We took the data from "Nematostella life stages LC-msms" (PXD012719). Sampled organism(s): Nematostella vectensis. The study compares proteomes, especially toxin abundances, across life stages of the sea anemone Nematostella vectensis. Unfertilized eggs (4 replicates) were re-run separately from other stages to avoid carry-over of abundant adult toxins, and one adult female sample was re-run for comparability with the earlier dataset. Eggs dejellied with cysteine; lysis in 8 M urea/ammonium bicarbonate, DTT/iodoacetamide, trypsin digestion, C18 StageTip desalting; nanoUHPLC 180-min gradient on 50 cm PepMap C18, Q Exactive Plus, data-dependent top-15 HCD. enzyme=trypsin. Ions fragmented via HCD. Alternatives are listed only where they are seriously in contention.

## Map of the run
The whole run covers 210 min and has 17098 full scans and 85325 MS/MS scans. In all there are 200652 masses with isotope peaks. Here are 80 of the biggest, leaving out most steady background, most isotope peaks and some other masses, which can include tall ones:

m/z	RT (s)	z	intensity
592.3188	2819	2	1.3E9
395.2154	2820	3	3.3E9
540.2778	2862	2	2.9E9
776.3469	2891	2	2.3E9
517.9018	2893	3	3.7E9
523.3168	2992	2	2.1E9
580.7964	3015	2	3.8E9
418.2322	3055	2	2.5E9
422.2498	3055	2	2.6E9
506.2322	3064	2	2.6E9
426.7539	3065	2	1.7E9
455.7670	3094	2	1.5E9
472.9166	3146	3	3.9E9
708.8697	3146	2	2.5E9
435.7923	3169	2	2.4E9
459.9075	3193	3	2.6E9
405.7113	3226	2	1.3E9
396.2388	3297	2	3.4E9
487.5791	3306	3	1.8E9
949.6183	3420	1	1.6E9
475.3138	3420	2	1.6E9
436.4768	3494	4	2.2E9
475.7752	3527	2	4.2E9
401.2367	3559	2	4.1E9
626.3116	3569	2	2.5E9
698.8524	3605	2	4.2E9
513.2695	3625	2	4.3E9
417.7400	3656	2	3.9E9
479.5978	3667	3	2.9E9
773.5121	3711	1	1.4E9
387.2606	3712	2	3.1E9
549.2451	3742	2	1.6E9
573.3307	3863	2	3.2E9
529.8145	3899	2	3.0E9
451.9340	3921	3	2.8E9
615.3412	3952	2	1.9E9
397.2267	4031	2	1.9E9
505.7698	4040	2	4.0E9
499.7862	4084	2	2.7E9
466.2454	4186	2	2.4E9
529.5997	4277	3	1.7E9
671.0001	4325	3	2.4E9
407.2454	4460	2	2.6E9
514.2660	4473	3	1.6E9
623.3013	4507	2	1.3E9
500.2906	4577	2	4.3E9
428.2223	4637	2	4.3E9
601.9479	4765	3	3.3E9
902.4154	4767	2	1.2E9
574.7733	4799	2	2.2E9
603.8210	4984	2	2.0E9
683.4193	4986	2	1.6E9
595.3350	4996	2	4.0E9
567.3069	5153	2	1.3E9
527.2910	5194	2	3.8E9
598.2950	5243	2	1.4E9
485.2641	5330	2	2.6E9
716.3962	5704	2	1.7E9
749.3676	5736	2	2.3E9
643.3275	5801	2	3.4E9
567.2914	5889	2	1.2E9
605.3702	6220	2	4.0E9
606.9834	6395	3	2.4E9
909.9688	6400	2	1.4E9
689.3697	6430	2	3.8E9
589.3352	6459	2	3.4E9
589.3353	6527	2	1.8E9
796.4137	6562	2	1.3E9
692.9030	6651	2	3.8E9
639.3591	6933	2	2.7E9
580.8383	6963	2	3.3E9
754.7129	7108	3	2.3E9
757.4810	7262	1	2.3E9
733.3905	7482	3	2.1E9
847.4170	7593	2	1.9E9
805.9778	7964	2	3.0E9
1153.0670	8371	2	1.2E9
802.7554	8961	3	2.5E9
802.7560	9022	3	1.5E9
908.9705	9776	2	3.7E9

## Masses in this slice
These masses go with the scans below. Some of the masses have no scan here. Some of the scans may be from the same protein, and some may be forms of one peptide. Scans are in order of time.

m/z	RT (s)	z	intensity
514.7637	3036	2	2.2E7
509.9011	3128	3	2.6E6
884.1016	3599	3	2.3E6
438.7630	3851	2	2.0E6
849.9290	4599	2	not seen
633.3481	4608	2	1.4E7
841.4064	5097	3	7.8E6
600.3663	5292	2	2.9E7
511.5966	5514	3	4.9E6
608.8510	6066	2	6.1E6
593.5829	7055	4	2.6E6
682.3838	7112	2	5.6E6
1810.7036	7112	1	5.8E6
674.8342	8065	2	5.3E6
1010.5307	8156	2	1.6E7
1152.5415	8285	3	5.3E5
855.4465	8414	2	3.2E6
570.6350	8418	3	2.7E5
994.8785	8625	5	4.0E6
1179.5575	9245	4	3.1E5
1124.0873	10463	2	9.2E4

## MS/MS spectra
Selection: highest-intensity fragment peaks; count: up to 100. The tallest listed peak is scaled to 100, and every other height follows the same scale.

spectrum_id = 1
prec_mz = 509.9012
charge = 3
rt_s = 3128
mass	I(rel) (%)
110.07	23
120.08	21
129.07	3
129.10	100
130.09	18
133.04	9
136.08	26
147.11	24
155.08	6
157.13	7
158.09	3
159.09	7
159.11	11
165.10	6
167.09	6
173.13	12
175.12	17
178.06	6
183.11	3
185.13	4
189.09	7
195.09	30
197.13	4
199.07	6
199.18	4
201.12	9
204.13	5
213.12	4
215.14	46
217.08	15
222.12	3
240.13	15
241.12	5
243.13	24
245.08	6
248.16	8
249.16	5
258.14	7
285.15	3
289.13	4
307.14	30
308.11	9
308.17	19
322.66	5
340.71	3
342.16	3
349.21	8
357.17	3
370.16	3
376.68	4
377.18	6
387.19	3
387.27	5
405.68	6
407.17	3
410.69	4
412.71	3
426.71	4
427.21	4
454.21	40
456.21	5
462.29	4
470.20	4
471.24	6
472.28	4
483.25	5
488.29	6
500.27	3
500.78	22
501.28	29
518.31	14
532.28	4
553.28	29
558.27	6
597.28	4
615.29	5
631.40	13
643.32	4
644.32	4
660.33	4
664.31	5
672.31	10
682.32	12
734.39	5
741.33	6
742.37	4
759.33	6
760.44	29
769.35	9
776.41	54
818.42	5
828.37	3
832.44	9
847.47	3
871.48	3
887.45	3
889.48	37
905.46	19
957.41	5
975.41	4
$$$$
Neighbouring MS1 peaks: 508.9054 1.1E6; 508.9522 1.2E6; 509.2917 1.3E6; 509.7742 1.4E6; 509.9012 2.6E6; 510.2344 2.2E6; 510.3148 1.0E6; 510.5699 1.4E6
Best hit: GHIYSGGSSEVFC(+57.02)K [firm, 99%]
Source protein: Cytosolic purine 5'-nucleotidase (NEMVEDRAFT_v1g179376, A7RLG5)
Fragment assignments: 147.11 (y(1)); 307.14 (y(2)); 454.21 (y(3)); 553.28 (y(4)); 682.32 (y(5)); 769.35 (y(6)); 195.09 (b(2)); 308.17 (b(3)); 471.24 (b(4)); 558.27 (b(5)); 615.29 (b(6)); 672.31 (b(7)); 975.41 (b(10)); 129.10 (y(1)-H2O); 130.09 (y(1)-NH3); 289.13 (y(2)-H2O); 664.31 (y(5)-H2O); 597.28 (b(6)-H2O); 741.33 (b(8)-H2O); 828.37 (b(9)-H2O); 957.41 (b(10)-H2O); 167.09 (a(2)); 644.32 (a(7)); 407.17 (int VFC(+57.02)); 110.07 (Imm-H); 120.08 (Imm-F); 133.04 (Imm-C(cam)); 136.08 (Imm-Y)
Probably co-isolated: KEEIMVIR, charge 2, m/z 509.29; its peaks: 175.12 (y(1)); 258.14 (b(2)); 387.19 (b(3)); 387.27 (y(3)); 500.27 (b(4)); 518.31 (y(4)); 631.40 (y(5)); 760.44 (y(6)); 889.48 (y(7))

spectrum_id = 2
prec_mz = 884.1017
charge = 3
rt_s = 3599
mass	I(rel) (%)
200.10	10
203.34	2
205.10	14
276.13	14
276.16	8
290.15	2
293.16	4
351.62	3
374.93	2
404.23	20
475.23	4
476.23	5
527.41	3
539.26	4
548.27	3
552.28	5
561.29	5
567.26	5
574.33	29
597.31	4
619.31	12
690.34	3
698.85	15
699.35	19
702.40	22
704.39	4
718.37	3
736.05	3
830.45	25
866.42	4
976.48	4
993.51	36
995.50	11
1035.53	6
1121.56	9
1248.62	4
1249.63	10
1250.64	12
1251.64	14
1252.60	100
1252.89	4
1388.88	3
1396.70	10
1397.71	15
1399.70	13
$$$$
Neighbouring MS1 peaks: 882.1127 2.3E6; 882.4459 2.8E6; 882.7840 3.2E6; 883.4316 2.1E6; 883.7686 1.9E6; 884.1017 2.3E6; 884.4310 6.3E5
Best hit: unknown

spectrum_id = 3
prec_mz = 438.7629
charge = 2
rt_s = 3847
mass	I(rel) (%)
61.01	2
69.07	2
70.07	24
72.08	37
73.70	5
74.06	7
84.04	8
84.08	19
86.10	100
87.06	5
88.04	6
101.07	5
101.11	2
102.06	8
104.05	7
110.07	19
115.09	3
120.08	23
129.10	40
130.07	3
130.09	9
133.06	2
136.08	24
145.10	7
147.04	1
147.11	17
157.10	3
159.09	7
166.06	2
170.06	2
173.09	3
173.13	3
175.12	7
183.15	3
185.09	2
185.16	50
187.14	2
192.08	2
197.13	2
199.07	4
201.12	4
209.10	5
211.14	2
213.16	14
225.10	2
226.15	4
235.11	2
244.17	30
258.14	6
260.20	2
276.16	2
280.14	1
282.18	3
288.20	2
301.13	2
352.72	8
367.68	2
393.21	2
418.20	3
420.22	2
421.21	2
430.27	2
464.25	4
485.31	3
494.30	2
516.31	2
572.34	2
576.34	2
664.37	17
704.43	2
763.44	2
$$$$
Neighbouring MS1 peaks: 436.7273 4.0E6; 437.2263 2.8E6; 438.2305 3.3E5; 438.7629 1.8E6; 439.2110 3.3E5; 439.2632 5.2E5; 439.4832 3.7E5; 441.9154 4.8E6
Best hit: LVSIGYPK [firm, 98%]
Source protein: Cytosolic purine 5'-nucleotidase (NEMVEDRAFT_v1g179376, A7RLG5)
Fragment assignments: 147.11 (y(1)); 244.17 (y(2)); 464.25 (y(4)); 664.37 (y(6)); 763.44 (y(7)); 213.16 (b(2)); 129.10 (y(1)-H2O); 130.09 (y(1)-NH3); 226.15 (y(2)-H2O); 282.18 (b(3)-H2O); 185.16 (a(2)); 173.13 (int SI-CO); 201.12 (int SI); 258.14 (int SIG); 421.21 (int SIGY); 70.07 (Imm-P); 72.08 (Imm-V); 84.08 (Imm-K-NH3); 86.10 (Imm-L/I); 101.11 (Imm-K); 136.08 (Imm-Y)

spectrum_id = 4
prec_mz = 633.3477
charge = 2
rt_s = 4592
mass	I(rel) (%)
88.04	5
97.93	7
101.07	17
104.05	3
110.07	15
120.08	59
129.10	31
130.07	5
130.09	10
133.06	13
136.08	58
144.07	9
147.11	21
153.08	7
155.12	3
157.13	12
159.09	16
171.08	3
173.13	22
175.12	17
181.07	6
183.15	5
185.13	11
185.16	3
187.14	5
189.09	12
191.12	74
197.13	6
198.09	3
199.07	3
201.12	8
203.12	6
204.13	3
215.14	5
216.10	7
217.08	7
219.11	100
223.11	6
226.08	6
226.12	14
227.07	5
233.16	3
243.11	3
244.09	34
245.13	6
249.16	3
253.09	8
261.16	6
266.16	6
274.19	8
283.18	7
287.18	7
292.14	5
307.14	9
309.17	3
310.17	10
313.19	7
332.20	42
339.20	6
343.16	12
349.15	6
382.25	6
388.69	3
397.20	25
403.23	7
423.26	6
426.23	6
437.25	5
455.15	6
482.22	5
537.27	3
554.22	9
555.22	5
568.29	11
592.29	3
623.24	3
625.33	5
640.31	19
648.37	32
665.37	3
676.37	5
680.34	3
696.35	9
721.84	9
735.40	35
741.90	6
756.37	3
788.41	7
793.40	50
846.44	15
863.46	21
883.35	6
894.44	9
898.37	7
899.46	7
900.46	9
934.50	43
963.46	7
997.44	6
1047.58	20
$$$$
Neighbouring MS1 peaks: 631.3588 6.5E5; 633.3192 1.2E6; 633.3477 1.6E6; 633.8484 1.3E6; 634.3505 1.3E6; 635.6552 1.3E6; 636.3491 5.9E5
Best hit: AFLAQSPQLYK [firm, 99%]
Source protein: Aspartate--tRNA ligase, cytoplasmic (NEMVEDRAFT_v1g205625, A7S265)
Fragment assignments: 147.11 (y(1)); 310.17 (y(2)); 423.26 (y(3)); 648.37 (y(5)); 735.40 (y(6)); 863.46 (y(7)); 934.50 (y(8)); 1047.58 (y(9)); 219.11 (b(2)); 332.20 (b(3)); 403.23 (b(4)); 129.10 (y(1)-H2O); 130.09 (y(1)-NH3); 846.44 (y(7)-NH3); 191.12 (a(2)); 157.13 (int LA-CO); 185.13 (int LA); 198.09 (int QS-H2O); 216.10 (int QS); 226.12 (int PQ); 233.16 (int FL-CO); 261.16 (int FL); 313.19 (int LAQ); 339.20 (int PQL); 101.07 (Imm-Q); 120.08 (Imm-F); 136.08 (Imm-Y)

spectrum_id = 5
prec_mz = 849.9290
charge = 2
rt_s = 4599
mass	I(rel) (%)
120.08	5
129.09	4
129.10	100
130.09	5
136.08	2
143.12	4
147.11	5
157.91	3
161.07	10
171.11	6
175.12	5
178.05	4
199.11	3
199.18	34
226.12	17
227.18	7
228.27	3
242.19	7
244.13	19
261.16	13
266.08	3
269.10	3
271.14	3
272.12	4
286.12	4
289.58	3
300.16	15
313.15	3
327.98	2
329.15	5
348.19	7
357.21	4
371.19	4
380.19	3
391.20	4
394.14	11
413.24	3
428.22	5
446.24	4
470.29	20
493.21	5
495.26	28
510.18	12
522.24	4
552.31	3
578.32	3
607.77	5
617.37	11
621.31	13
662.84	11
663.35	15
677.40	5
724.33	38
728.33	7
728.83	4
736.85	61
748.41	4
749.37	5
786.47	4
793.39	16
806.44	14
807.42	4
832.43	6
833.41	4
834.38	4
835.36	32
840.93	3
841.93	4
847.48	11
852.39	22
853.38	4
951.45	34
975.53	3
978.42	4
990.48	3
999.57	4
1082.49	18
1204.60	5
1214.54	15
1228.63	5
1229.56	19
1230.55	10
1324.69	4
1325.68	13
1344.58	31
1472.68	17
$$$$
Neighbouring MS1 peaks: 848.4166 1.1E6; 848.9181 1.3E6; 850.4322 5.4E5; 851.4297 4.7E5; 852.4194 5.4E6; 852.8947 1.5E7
Best hit: IIKDFMVQGGDFSNK [firm, 99%]
Source protein: Peptidyl-prolyl cis-trans isomerase D (NEMVEDRAFT_v1g103092, A7S3C4)
Fragment assignments: 147.11 (y(1)); 261.16 (y(2)); 348.19 (y(3)); 495.26 (y(4)); 724.33 (y(7)); 852.39 (y(8)); 951.45 (y(9)); 1082.49 (y(10)); 1229.56 (y(11)); 1344.58 (y(12)); 1472.68 (y(13)); 736.85 (y(13)²⁺); 793.39 (y(14)²⁺); 227.18 (b(2)); 470.29 (b(4)); 617.37 (b(5)); 748.41 (b(6)); 847.48 (b(7)); 975.53 (b(8)); 1204.60 (b(11)); 129.10 (y(1)-H2O); 130.09 (y(1)-NH3); 244.13 (y(2)-NH3); 834.38 (y(8)-H2O); 835.36 (y(8)-NH3); 728.33 (y(13)-NH3²⁺); 199.18 (a(2)); 840.93 (precursor-H2O²⁺); 242.19 (int IK); 357.21 (int IKD); 391.20 (int KDF); 394.14 (int DFM); 493.21 (int DFMV); 522.24 (int KDFM); 120.08 (Imm-F)

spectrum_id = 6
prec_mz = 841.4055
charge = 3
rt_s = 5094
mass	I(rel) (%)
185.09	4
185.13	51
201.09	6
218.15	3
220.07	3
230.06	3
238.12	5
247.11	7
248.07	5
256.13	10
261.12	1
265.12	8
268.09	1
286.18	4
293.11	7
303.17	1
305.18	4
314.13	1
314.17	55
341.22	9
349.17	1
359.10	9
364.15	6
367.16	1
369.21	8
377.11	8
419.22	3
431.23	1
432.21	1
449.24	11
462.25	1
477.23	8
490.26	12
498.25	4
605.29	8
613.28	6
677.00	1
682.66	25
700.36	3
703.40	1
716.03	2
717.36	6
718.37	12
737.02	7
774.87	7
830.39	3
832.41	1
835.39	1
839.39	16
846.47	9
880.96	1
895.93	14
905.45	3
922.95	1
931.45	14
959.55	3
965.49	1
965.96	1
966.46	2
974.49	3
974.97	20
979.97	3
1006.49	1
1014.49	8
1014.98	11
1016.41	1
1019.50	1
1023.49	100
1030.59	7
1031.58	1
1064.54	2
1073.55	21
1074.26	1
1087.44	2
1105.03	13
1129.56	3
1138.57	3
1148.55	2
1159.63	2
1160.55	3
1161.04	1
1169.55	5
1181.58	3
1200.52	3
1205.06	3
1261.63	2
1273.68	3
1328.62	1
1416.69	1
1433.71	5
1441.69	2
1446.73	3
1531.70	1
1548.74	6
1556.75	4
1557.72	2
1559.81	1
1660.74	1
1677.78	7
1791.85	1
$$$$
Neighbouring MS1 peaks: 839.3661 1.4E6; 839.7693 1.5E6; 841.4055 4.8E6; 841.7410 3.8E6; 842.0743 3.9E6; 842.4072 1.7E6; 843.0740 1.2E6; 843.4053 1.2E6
Best hit: LAEYPSAIEDC(+57.02)NEALKLDANSAK [firm, 99%]
Source protein: Peptidyl-prolyl cis-trans isomerase D (NEMVEDRAFT_v1g103092, A7S3C4)
Fragment assignments: 218.15 (y(2)); 305.18 (y(3)); 419.22 (y(4)); 490.26 (y(5)); 605.29 (y(6)); 718.37 (y(7)); 846.47 (y(8)); 959.55 (y(9)); 1030.59 (y(10)); 1159.63 (y(11)); 1273.68 (y(12)); 1433.71 (y(13)); 717.36 (y(13)²⁺); 1548.74 (y(14)); 774.87 (y(14)²⁺); 1677.78 (y(15)); 839.39 (y(15)²⁺); 895.93 (y(16)²⁺); 931.45 (y(17)²⁺); 974.97 (y(18)²⁺); 1023.49 (y(19)²⁺); 1105.03 (y(20)²⁺); 737.02 (y(20)³⁺); 1169.55 (y(21)²⁺); 1205.06 (y(22)²⁺); 185.13 (b(2)); 314.17 (b(3)); 477.23 (b(4)); 974.49 (b(9)); 700.36 (y(7)-H2O); 1416.69 (y(13)-NH3); 1531.70 (y(14)-NH3); 1660.74 (y(15)-NH3); 830.39 (y(15)-H2O²⁺); 922.95 (y(17)-NH3²⁺); 965.96 (y(18)-H2O²⁺); 966.46 (y(18)-NH3²⁺); 1014.49 (y(19)-H2O²⁺); 1014.98 (y(19)-NH3²⁺); 1160.55 (y(21)-H2O²⁺); 1161.04 (y(21)-NH3²⁺); 286.18 (a(3)); 449.24 (a(4)); 835.39 (precursor-H2O³⁺); 185.09 (int PS); 201.09 (int AE); 238.12 (int PSA-H2O); 256.13 (int PSA); 261.12 (int YP); 265.12 (int EY-CO); 293.11 (int EY); 364.15 (int AEY); 369.21 (int PSAI); 498.25 (int PSAIE); 613.28 (int PSAIED)

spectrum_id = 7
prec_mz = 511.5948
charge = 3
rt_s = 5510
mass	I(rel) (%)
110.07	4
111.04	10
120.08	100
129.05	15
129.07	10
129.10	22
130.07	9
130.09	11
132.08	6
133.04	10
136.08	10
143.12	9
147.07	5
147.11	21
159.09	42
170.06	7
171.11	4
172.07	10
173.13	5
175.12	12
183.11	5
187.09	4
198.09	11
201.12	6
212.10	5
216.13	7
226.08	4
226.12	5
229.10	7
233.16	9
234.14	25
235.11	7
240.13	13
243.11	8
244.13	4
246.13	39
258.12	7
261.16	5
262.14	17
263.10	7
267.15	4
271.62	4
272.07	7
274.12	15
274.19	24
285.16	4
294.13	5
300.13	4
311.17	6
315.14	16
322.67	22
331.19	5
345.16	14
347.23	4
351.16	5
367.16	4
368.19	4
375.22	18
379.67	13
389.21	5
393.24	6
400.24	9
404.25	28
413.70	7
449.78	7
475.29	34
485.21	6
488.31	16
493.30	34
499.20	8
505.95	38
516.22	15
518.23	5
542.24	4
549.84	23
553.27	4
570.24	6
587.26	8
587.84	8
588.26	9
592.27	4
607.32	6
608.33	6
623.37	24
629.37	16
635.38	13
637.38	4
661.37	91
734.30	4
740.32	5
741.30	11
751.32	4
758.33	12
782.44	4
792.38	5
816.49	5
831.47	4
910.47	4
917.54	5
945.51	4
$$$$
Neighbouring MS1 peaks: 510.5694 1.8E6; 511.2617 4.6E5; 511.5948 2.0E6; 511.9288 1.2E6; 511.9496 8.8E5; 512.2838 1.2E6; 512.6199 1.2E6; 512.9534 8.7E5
Best hit: QKYDTDFFILDK [good, 95%]
Source protein: Aspartate--tRNA ligase, cytoplasmic (NEMVEDRAFT_v1g205625, A7S265)
Fragment assignments: 147.11 (y(1)); 262.14 (y(2)); 375.22 (y(3)); 488.31 (y(4)); 635.38 (y(5)); 782.44 (y(6)); 751.32 (b(6)); 129.10 (y(1)-H2O); 130.09 (y(1)-NH3); 244.13 (y(2)-H2O); 240.13 (b(2)-NH3); 120.08 (b(2)-H2O²⁺); 518.23 (b(4)-NH3); 734.30 (b(6)-NH3); 367.16 (b(6)-H2O²⁺); 136.08 (Imm-Y)
Probably co-isolated: C(+57.02)LANGANGIWAGLSK, charge 3, m/z 511.26; its peaks: 234.14 (y(2)); 274.12 (b(2)); 345.16 (b(3)); 347.23 (y(3)); 404.25 (y(4)); 475.29 (y(5)); 516.22 (b(5)); 587.26 (b(6)); 661.37 (y(6)); 758.33 (b(8)); 831.47 (y(8)); 945.51 (y(9))

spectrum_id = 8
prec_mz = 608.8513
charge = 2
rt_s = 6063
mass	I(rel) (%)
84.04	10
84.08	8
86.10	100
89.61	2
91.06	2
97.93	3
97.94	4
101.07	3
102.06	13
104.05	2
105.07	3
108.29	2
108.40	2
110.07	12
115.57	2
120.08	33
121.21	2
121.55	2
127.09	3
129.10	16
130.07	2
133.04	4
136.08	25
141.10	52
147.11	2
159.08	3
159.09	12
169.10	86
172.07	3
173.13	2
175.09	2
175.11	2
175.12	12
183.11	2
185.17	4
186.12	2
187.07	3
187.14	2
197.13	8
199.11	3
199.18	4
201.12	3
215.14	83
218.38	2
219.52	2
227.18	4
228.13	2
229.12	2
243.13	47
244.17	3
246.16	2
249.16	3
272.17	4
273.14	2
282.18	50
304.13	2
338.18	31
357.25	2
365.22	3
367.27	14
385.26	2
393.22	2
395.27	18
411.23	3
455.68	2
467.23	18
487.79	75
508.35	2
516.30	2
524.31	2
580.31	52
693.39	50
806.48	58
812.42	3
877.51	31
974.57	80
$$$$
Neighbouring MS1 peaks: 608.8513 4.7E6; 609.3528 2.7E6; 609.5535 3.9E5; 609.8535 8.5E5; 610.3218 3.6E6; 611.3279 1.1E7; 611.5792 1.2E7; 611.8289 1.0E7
Best hit: LEPALILEYR [firm, 99%]
Source protein: Aspartate--tRNA ligase, cytoplasmic (NEMVEDRAFT_v1g205625, A7S265)
Fragment assignments: 175.12 (y(1)); 338.18 (y(2)); 467.23 (y(3)); 580.31 (y(4)); 693.39 (y(5)); 806.48 (y(6)); 877.51 (y(7)); 974.57 (y(8)); 487.79 (y(8)²⁺); 243.13 (b(2)); 411.23 (b(4)); 524.31 (b(5)); 393.22 (b(4)-H2O); 215.14 (a(2)); 141.10 (int PA-CO); 169.10 (int PA); 199.18 (int LI-CO); 227.18 (int LI); 282.18 (int PAL); 395.27 (int PALI); 508.35 (int PALIL); 84.04 (Imm-E-H2O); 86.10 (Imm-L/I); 102.06 (Imm-E); 136.08 (Imm-Y)

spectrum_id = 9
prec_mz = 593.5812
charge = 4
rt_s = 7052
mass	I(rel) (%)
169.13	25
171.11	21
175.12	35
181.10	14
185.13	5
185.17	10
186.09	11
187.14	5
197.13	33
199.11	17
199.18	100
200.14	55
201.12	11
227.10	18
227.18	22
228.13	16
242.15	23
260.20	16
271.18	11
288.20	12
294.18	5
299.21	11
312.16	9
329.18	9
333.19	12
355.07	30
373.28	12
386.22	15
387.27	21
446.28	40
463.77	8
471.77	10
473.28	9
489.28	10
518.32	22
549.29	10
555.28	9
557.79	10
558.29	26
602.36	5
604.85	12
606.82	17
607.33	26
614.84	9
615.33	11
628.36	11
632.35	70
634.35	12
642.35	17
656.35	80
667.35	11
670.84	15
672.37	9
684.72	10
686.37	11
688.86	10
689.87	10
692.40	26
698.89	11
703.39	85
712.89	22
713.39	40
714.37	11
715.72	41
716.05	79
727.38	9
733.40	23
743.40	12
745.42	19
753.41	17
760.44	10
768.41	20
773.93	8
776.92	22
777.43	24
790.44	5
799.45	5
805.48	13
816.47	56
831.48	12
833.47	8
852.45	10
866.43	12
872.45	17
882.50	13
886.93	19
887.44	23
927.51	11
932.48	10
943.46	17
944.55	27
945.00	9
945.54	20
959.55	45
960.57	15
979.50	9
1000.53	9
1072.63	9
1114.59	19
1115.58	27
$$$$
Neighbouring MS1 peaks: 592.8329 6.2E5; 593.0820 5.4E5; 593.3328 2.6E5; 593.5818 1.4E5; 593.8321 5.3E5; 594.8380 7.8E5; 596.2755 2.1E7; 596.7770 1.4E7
Best hit: LIGAQGKDVLYVGDHIFGDILK [firm, 99%]
Source protein: Cytosolic purine 5'-nucleotidase (NEMVEDRAFT_v1g179376, A7RLG5)
Fragment assignments: 260.20 (y(2)); 373.28 (y(3)); 187.14 (y(3)²⁺); 692.40 (y(6)); 805.48 (y(7)); 471.77 (y(8)²⁺); 1114.59 (y(10)); 557.79 (y(10)²⁺); 607.33 (y(11)²⁺); 688.86 (y(12)²⁺); 745.42 (y(13)²⁺); 852.45 (y(15)²⁺); 945.00 (y(17)²⁺); 715.72 (y(20)³⁺); 753.41 (y(21)³⁺); 227.18 (b(2)); 882.50 (b(9)); 549.29 (y(10)-NH3²⁺); 1000.53 (y(18)-NH3²⁺); 199.18 (a(2)); 716.05 (y(20)³⁺ 13C)

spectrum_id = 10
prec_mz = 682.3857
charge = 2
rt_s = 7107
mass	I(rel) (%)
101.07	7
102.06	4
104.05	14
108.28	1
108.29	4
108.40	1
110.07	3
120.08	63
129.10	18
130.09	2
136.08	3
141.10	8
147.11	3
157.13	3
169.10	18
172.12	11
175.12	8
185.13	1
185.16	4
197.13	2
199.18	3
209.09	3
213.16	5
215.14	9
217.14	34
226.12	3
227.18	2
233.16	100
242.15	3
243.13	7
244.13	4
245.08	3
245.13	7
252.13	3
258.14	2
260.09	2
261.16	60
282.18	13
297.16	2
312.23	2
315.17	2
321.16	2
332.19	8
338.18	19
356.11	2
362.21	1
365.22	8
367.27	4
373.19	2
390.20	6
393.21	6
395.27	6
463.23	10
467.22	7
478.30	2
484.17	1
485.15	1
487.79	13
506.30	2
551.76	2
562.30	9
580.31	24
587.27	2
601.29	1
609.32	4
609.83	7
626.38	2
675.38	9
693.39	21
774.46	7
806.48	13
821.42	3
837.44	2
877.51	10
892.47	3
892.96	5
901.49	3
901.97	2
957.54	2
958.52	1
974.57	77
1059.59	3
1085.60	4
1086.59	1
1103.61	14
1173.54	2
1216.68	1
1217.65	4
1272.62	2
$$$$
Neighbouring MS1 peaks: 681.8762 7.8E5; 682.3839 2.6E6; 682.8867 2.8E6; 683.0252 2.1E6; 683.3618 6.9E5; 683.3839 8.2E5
Against scan 8, the neutral mass is about 147.07 Da heavier. Recurring here: that scan's y(2), y(3), y(4), y(5), y(6), y(7), y(8) and y(8)²⁺. Moved by the same mass: scan 8's b(2) to 390.20 (b(3) here).
Best hit: FLEPALILEYR [firm, 99%]
Source protein: Aspartate--tRNA ligase, cytoplasmic (NEMVEDRAFT_v1g205625, A7S265)
Fragment assignments: 175.12 (y(1)); 338.18 (y(2)); 467.22 (y(3)); 580.31 (y(4)); 693.39 (y(5)); 806.48 (y(6)); 877.51 (y(7)); 974.57 (y(8)); 487.79 (y(8)²⁺); 1103.61 (y(9)); 261.16 (b(2)); 390.20 (b(3)); 321.16 (y(2)-NH3); 562.30 (y(4)-H2O); 675.38 (y(5)-H2O); 957.54 (y(8)-NH3); 1085.60 (y(9)-H2O); 233.16 (a(2)); 362.21 (a(3)); 141.10 (int PA-CO); 157.13 (int AL-CO); 169.10 (int PA); 185.13 (int AL); 199.18 (int LI-CO); 215.14 (int LE-CO); 227.18 (int LI); 243.13 (int LE); 282.18 (int PAL); 395.27 (int PALI); 102.06 (Imm-E); 120.08 (Imm-F); 136.08 (Imm-Y)

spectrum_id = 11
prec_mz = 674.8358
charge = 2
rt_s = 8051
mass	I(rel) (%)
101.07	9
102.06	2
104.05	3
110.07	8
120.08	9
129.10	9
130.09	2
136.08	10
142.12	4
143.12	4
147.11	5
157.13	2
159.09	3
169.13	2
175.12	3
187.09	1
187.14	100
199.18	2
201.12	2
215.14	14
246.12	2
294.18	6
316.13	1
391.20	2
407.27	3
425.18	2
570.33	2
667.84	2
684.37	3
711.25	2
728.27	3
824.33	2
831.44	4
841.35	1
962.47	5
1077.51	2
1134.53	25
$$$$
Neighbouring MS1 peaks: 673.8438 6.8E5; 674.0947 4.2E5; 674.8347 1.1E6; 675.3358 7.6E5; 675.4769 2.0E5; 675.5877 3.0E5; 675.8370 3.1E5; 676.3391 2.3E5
Best hit: TIGDMFNYIFK [firm, 99%]
Source protein: Aspartate--tRNA ligase, cytoplasmic (NEMVEDRAFT_v1g205625, A7S265)
Fragment assignments: 147.11 (y(1)); 294.18 (y(2)); 407.27 (y(3)); 570.33 (y(4)); 684.37 (y(5)); 831.44 (y(6)); 962.47 (y(7)); 1077.51 (y(8)); 1134.53 (y(9)); 215.14 (b(2)); 129.10 (y(1)-H2O); 130.09 (y(1)-NH3); 187.14 (a(2)); 391.20 (int NYI); 425.18 (int FNY); 104.05 (Imm-M); 120.08 (Imm-F); 136.08 (Imm-Y)

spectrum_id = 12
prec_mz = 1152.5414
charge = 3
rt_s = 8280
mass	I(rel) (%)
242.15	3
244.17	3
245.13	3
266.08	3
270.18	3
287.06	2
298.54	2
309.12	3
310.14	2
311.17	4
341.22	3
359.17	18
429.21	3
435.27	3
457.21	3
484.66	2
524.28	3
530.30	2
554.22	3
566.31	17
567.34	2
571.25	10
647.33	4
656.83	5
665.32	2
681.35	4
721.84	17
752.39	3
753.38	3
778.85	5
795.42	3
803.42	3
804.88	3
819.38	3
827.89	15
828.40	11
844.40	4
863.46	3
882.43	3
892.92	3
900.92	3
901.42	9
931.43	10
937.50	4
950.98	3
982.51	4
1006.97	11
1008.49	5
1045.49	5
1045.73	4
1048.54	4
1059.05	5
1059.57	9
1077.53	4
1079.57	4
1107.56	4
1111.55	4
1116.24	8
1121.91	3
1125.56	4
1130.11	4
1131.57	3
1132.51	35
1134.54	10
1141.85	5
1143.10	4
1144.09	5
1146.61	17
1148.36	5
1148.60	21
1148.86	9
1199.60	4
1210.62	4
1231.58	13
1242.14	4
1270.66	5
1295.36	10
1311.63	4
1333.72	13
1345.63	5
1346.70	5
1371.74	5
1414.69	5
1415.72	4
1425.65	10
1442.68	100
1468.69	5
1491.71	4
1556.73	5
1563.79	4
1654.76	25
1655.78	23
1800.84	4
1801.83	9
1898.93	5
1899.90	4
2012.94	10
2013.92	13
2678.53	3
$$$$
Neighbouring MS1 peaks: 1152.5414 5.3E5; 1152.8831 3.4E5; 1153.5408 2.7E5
Best hit: YPLC(+57.02)IRPFYTMPDPFNPNVSNSYDMFIR as its M+1 isotope [firm, 99%]
Source protein: Aspartate--tRNA ligase, cytoplasmic (NEMVEDRAFT_v1g205625, A7S265)
Fragment assignments: 435.27 (y(3)); 566.31 (y(4)); 681.35 (y(5)); 844.40 (y(6)); 931.43 (y(7)); 1045.49 (y(8)); 1132.51 (y(9)); 1231.58 (y(10)); 1345.63 (y(11)); 1556.73 (y(13)); 778.85 (y(13)²⁺); 1800.84 (y(15)); 900.92 (y(15)²⁺); 647.33 (b(5)); 803.42 (b(6)); 524.28 (b(8)²⁺); 1210.62 (b(9)); 1311.63 (b(10)); 1442.68 (b(11)); 721.84 (b(11)²⁺); 1654.76 (b(13)); 827.89 (b(13)²⁺); 1898.93 (b(15)); 2012.94 (b(16)); 1006.97 (b(16)²⁺); 457.21 (y(7)-H2O²⁺); 1425.65 (b(11)-NH3); 819.38 (b(13)-NH3²⁺); 245.13 (int PF); 310.14 (int PDP); 311.17 (int PNV); 359.17 (int PFN); 571.25 (int PDPFN); 901.42 (y(15)²⁺ 13C); 1801.83 (y(15) 13C)

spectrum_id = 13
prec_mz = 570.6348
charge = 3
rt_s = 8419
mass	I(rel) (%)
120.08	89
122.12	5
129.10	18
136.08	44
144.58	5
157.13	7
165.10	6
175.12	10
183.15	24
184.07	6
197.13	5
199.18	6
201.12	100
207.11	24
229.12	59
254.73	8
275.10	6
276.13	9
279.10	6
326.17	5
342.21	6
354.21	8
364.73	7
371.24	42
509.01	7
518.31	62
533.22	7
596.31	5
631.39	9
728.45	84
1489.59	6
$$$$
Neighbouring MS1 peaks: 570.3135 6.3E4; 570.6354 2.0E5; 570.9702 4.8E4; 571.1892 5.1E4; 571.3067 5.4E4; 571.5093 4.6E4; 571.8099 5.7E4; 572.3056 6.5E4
Best hit: DLLSFQYDPIFPVR [firm, 99%]
Source protein: Cytosolic purine 5'-nucleotidase (NEMVEDRAFT_v1g179376, A7RLG5)
Fragment assignments: 175.12 (y(1)); 371.24 (y(3)); 518.31 (y(4)); 631.39 (y(5)); 728.45 (y(6)); 364.73 (y(6)²⁺); 229.12 (b(2)); 354.21 (y(3)-NH3); 201.12 (a(2)); 197.13 (int PV); 276.13 (int FQ); 279.10 (int YD); 326.17 (int DPI); 120.08 (Imm-F); 136.08 (Imm-Y)

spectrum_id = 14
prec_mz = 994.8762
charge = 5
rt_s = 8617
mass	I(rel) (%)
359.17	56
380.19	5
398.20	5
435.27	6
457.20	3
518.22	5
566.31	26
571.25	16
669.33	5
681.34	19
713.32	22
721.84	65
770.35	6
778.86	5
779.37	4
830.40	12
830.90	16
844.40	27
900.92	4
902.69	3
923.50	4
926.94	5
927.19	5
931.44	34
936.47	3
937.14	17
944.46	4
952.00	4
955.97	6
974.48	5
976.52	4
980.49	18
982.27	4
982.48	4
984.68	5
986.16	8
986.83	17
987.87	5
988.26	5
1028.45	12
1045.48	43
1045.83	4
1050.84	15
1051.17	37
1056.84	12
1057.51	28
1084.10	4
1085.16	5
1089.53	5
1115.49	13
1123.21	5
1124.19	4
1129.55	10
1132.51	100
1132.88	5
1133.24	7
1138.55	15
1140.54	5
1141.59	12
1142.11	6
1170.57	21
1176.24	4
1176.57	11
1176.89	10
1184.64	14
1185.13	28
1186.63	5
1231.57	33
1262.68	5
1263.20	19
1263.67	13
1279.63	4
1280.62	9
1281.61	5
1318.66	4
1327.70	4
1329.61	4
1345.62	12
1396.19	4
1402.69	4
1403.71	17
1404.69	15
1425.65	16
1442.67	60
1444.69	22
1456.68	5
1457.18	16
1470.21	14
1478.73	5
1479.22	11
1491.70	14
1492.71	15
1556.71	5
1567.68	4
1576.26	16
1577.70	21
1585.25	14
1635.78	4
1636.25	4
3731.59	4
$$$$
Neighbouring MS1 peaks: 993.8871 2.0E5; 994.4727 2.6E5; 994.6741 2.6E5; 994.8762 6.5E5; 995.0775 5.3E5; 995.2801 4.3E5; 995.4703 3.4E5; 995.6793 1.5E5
Best hit: QKYDTDFFILDKYPLC(+57.02)IRPFYTMPDPFNPNVSNSYDMFIR as its M+2 isotope [good, 90%]
Source protein: Aspartate--tRNA ligase, cytoplasmic (NEMVEDRAFT_v1g205625, A7S265)
Fragment assignments: 435.27 (y(3)); 566.31 (y(4)); 681.34 (y(5)); 844.40 (y(6)); 931.44 (y(7)); 1132.51 (y(9)); 1231.57 (y(10)); 1345.62 (y(11)); 1442.67 (y(12)); 721.84 (y(12)²⁺); 1556.71 (y(13)); 778.86 (y(13)²⁺); 900.92 (y(15)²⁺); 974.48 (y(24)³⁺); 1045.48 (b(8)); 1478.73 (b(23)²⁺); 986.16 (b(23)³⁺); 1056.84 (b(25)³⁺); 1176.24 (b(28)³⁺); 1279.63 (b(31)³⁺); 1115.49 (y(9)-NH3); 1425.65 (y(12)-NH3); 713.32 (y(12)-NH3²⁺); 770.35 (y(13)-NH3²⁺); 518.22 (b(4)-NH3); 1028.45 (b(8)-NH3); 1140.54 (b(9)-H2O); 830.40 (b(13)-H2O²⁺); 830.90 (b(13)-NH3²⁺); 1404.69 (b(22)-NH3²⁺); 1470.21 (b(23)-NH3²⁺); 1576.26 (b(25)-NH3²⁺); 359.17 (int PFN); 398.20 (int PNVS); 571.25 (int PDPFN); 669.33 (int PFNPNV); 1176.57 (b(28)³⁺ 13C); 1479.22 (b(23)²⁺ 13C)

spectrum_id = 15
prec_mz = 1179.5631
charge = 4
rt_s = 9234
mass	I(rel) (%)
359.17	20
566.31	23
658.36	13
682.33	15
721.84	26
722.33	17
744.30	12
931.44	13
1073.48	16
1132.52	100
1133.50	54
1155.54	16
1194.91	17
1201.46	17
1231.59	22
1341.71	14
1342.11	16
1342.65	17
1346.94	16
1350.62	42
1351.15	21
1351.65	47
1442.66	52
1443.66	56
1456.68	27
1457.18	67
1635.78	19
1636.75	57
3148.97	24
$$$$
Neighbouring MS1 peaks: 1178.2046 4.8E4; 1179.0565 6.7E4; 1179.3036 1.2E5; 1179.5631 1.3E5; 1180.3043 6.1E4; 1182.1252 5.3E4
Best hit: YDTDFFILDKYPLC(+57.02)IRPFYTMPDPFNPNVSNSYDMFIR as its M+3 isotope [tentative, 40%]; YDTDFFILDKYPLC(+57.02)IRPFYTMPDPFNPN(+0.98)VSNSYDMFIR as its M+2 isotope [speculative, 20%]
The 1 Da shift has two readings: isotope or deamidation.
Source protein: Aspartate--tRNA ligase, cytoplasmic (NEMVEDRAFT_v1g205625, A7S265), if the peptide is right
Fragment assignments (top candidate): 566.31 (y(4)); 931.44 (y(7)); 1132.52 (y(9)); 1231.59 (y(10)); 1442.66 (y(12)); 721.84 (y(12)²⁺); 1194.91 (y(29)³⁺); 1456.68 (b(23)²⁺); 1635.78 (b(26)²⁺); 1342.11 (b(21)-NH3²⁺); 1443.66 (y(12) 13C); 1457.18 (b(23)²⁺ 13C)

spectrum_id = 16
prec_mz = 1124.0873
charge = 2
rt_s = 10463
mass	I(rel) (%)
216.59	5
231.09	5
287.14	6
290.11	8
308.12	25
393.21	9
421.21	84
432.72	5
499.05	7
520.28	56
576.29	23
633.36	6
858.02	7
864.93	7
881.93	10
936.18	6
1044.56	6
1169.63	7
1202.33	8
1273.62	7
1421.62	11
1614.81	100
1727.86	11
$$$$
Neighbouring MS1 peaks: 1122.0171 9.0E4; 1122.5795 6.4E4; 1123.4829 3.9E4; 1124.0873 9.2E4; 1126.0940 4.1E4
Best hit: (+43.01)-TYLVIPELTQELEVWQSR [tentative, 40%]
Source protein: Cytosolic purine 5'-nucleotidase (NEMVEDRAFT_v1g179376, A7RLG5), if the peptide is right
Fragment assignments: 576.29 (y(4)); 1614.81 (y(13)); 308.12 (b(2)); 421.21 (b(3)); 520.28 (b(4)); 633.36 (b(5)); 290.11 (b(2)-H2O); 393.21 (a(3))

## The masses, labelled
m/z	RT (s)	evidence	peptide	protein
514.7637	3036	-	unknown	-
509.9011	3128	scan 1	GHIYSGGSSEVFC(+57.02)K	Cytosolic purine 5'-nucleotidase (A7RLG5)
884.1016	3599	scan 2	unknown	-
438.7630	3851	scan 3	LVSIGYPK	Cytosolic purine 5'-nucleotidase (A7RLG5)
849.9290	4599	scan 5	IIKDFMVQGGDFSNK	Peptidyl-prolyl cis-trans isomerase D (A7S3C4)
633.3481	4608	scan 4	AFLAQSPQLYK	Aspartate--tRNA ligase, cytoplasmic (A7S265)
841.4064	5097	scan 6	LAEYPSAIEDC(+57.02)NEALKLDANSAK	Peptidyl-prolyl cis-trans isomerase D (A7S3C4)
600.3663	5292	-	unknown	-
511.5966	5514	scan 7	QKYDTDFFILDK	Aspartate--tRNA ligase, cytoplasmic (A7S265)
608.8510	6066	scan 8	LEPALILEYR	Aspartate--tRNA ligase, cytoplasmic (A7S265)
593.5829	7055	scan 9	LIGAQGKDVLYVGDHIFGDILK	Cytosolic purine 5'-nucleotidase (A7RLG5)
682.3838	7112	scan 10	FLEPALILEYR	Aspartate--tRNA ligase, cytoplasmic (A7S265)
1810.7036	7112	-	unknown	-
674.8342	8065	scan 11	TIGDMFNYIFK	Aspartate--tRNA ligase, cytoplasmic (A7S265)
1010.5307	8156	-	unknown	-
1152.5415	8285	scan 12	YPLC(+57.02)IRPFYTMPDPFNPNVSNSYDMFIR as its M+1 isotope	Aspartate--tRNA ligase, cytoplasmic (A7S265)
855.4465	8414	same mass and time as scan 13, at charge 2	DLLSFQYDPIFPVR	Cytosolic purine 5'-nucleotidase (A7RLG5)
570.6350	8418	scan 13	DLLSFQYDPIFPVR	Cytosolic purine 5'-nucleotidase (A7RLG5)
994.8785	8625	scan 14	QKYDTDFFILDKYPLC(+57.02)IRPFYTMPDPFNPNVSNSYDMFIR as its M+2 isotope	Aspartate--tRNA ligase, cytoplasmic (A7S265)
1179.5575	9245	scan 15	YDTDFFILDKYPLC(+57.02)IRPFYTMPDPFNPNVSNSYDMFIR as its M+3 isotope (only a guess)	Aspartate--tRNA ligase, cytoplasmic (A7S265), if the peptide is right
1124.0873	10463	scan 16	(+43.01)-TYLVIPELTQELEVWQSR (only a guess)	Cytosolic purine 5'-nucleotidase (A7RLG5), if the peptide is right

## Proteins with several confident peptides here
- Scans 1, 3, 9 and 13: 4 peptides of Cytosolic purine 5'-nucleotidase (NEMVEDRAFT_v1g179376, A7RLG5). These scans cover residues 69-90 and 315-350 of its 560 residues. Scan 16 may belong here too.
- Scans 4, 7, 8, 10, 11, 12 and 14: 7 peptides of Aspartate--tRNA ligase, cytoplasmic (NEMVEDRAFT_v1g205625, A7S265). These scans cover residues 249-259, 310-320, 344-354 and 387-426 of its 506 residues. Scan 15 may belong here too.
- Scans 5 and 6: 2 peptides of Peptidyl-prolyl cis-trans isomerase D (NEMVEDRAFT_v1g103092, A7S3C4). These scans cover residues 76-90 and 286-308 of its 370 residues.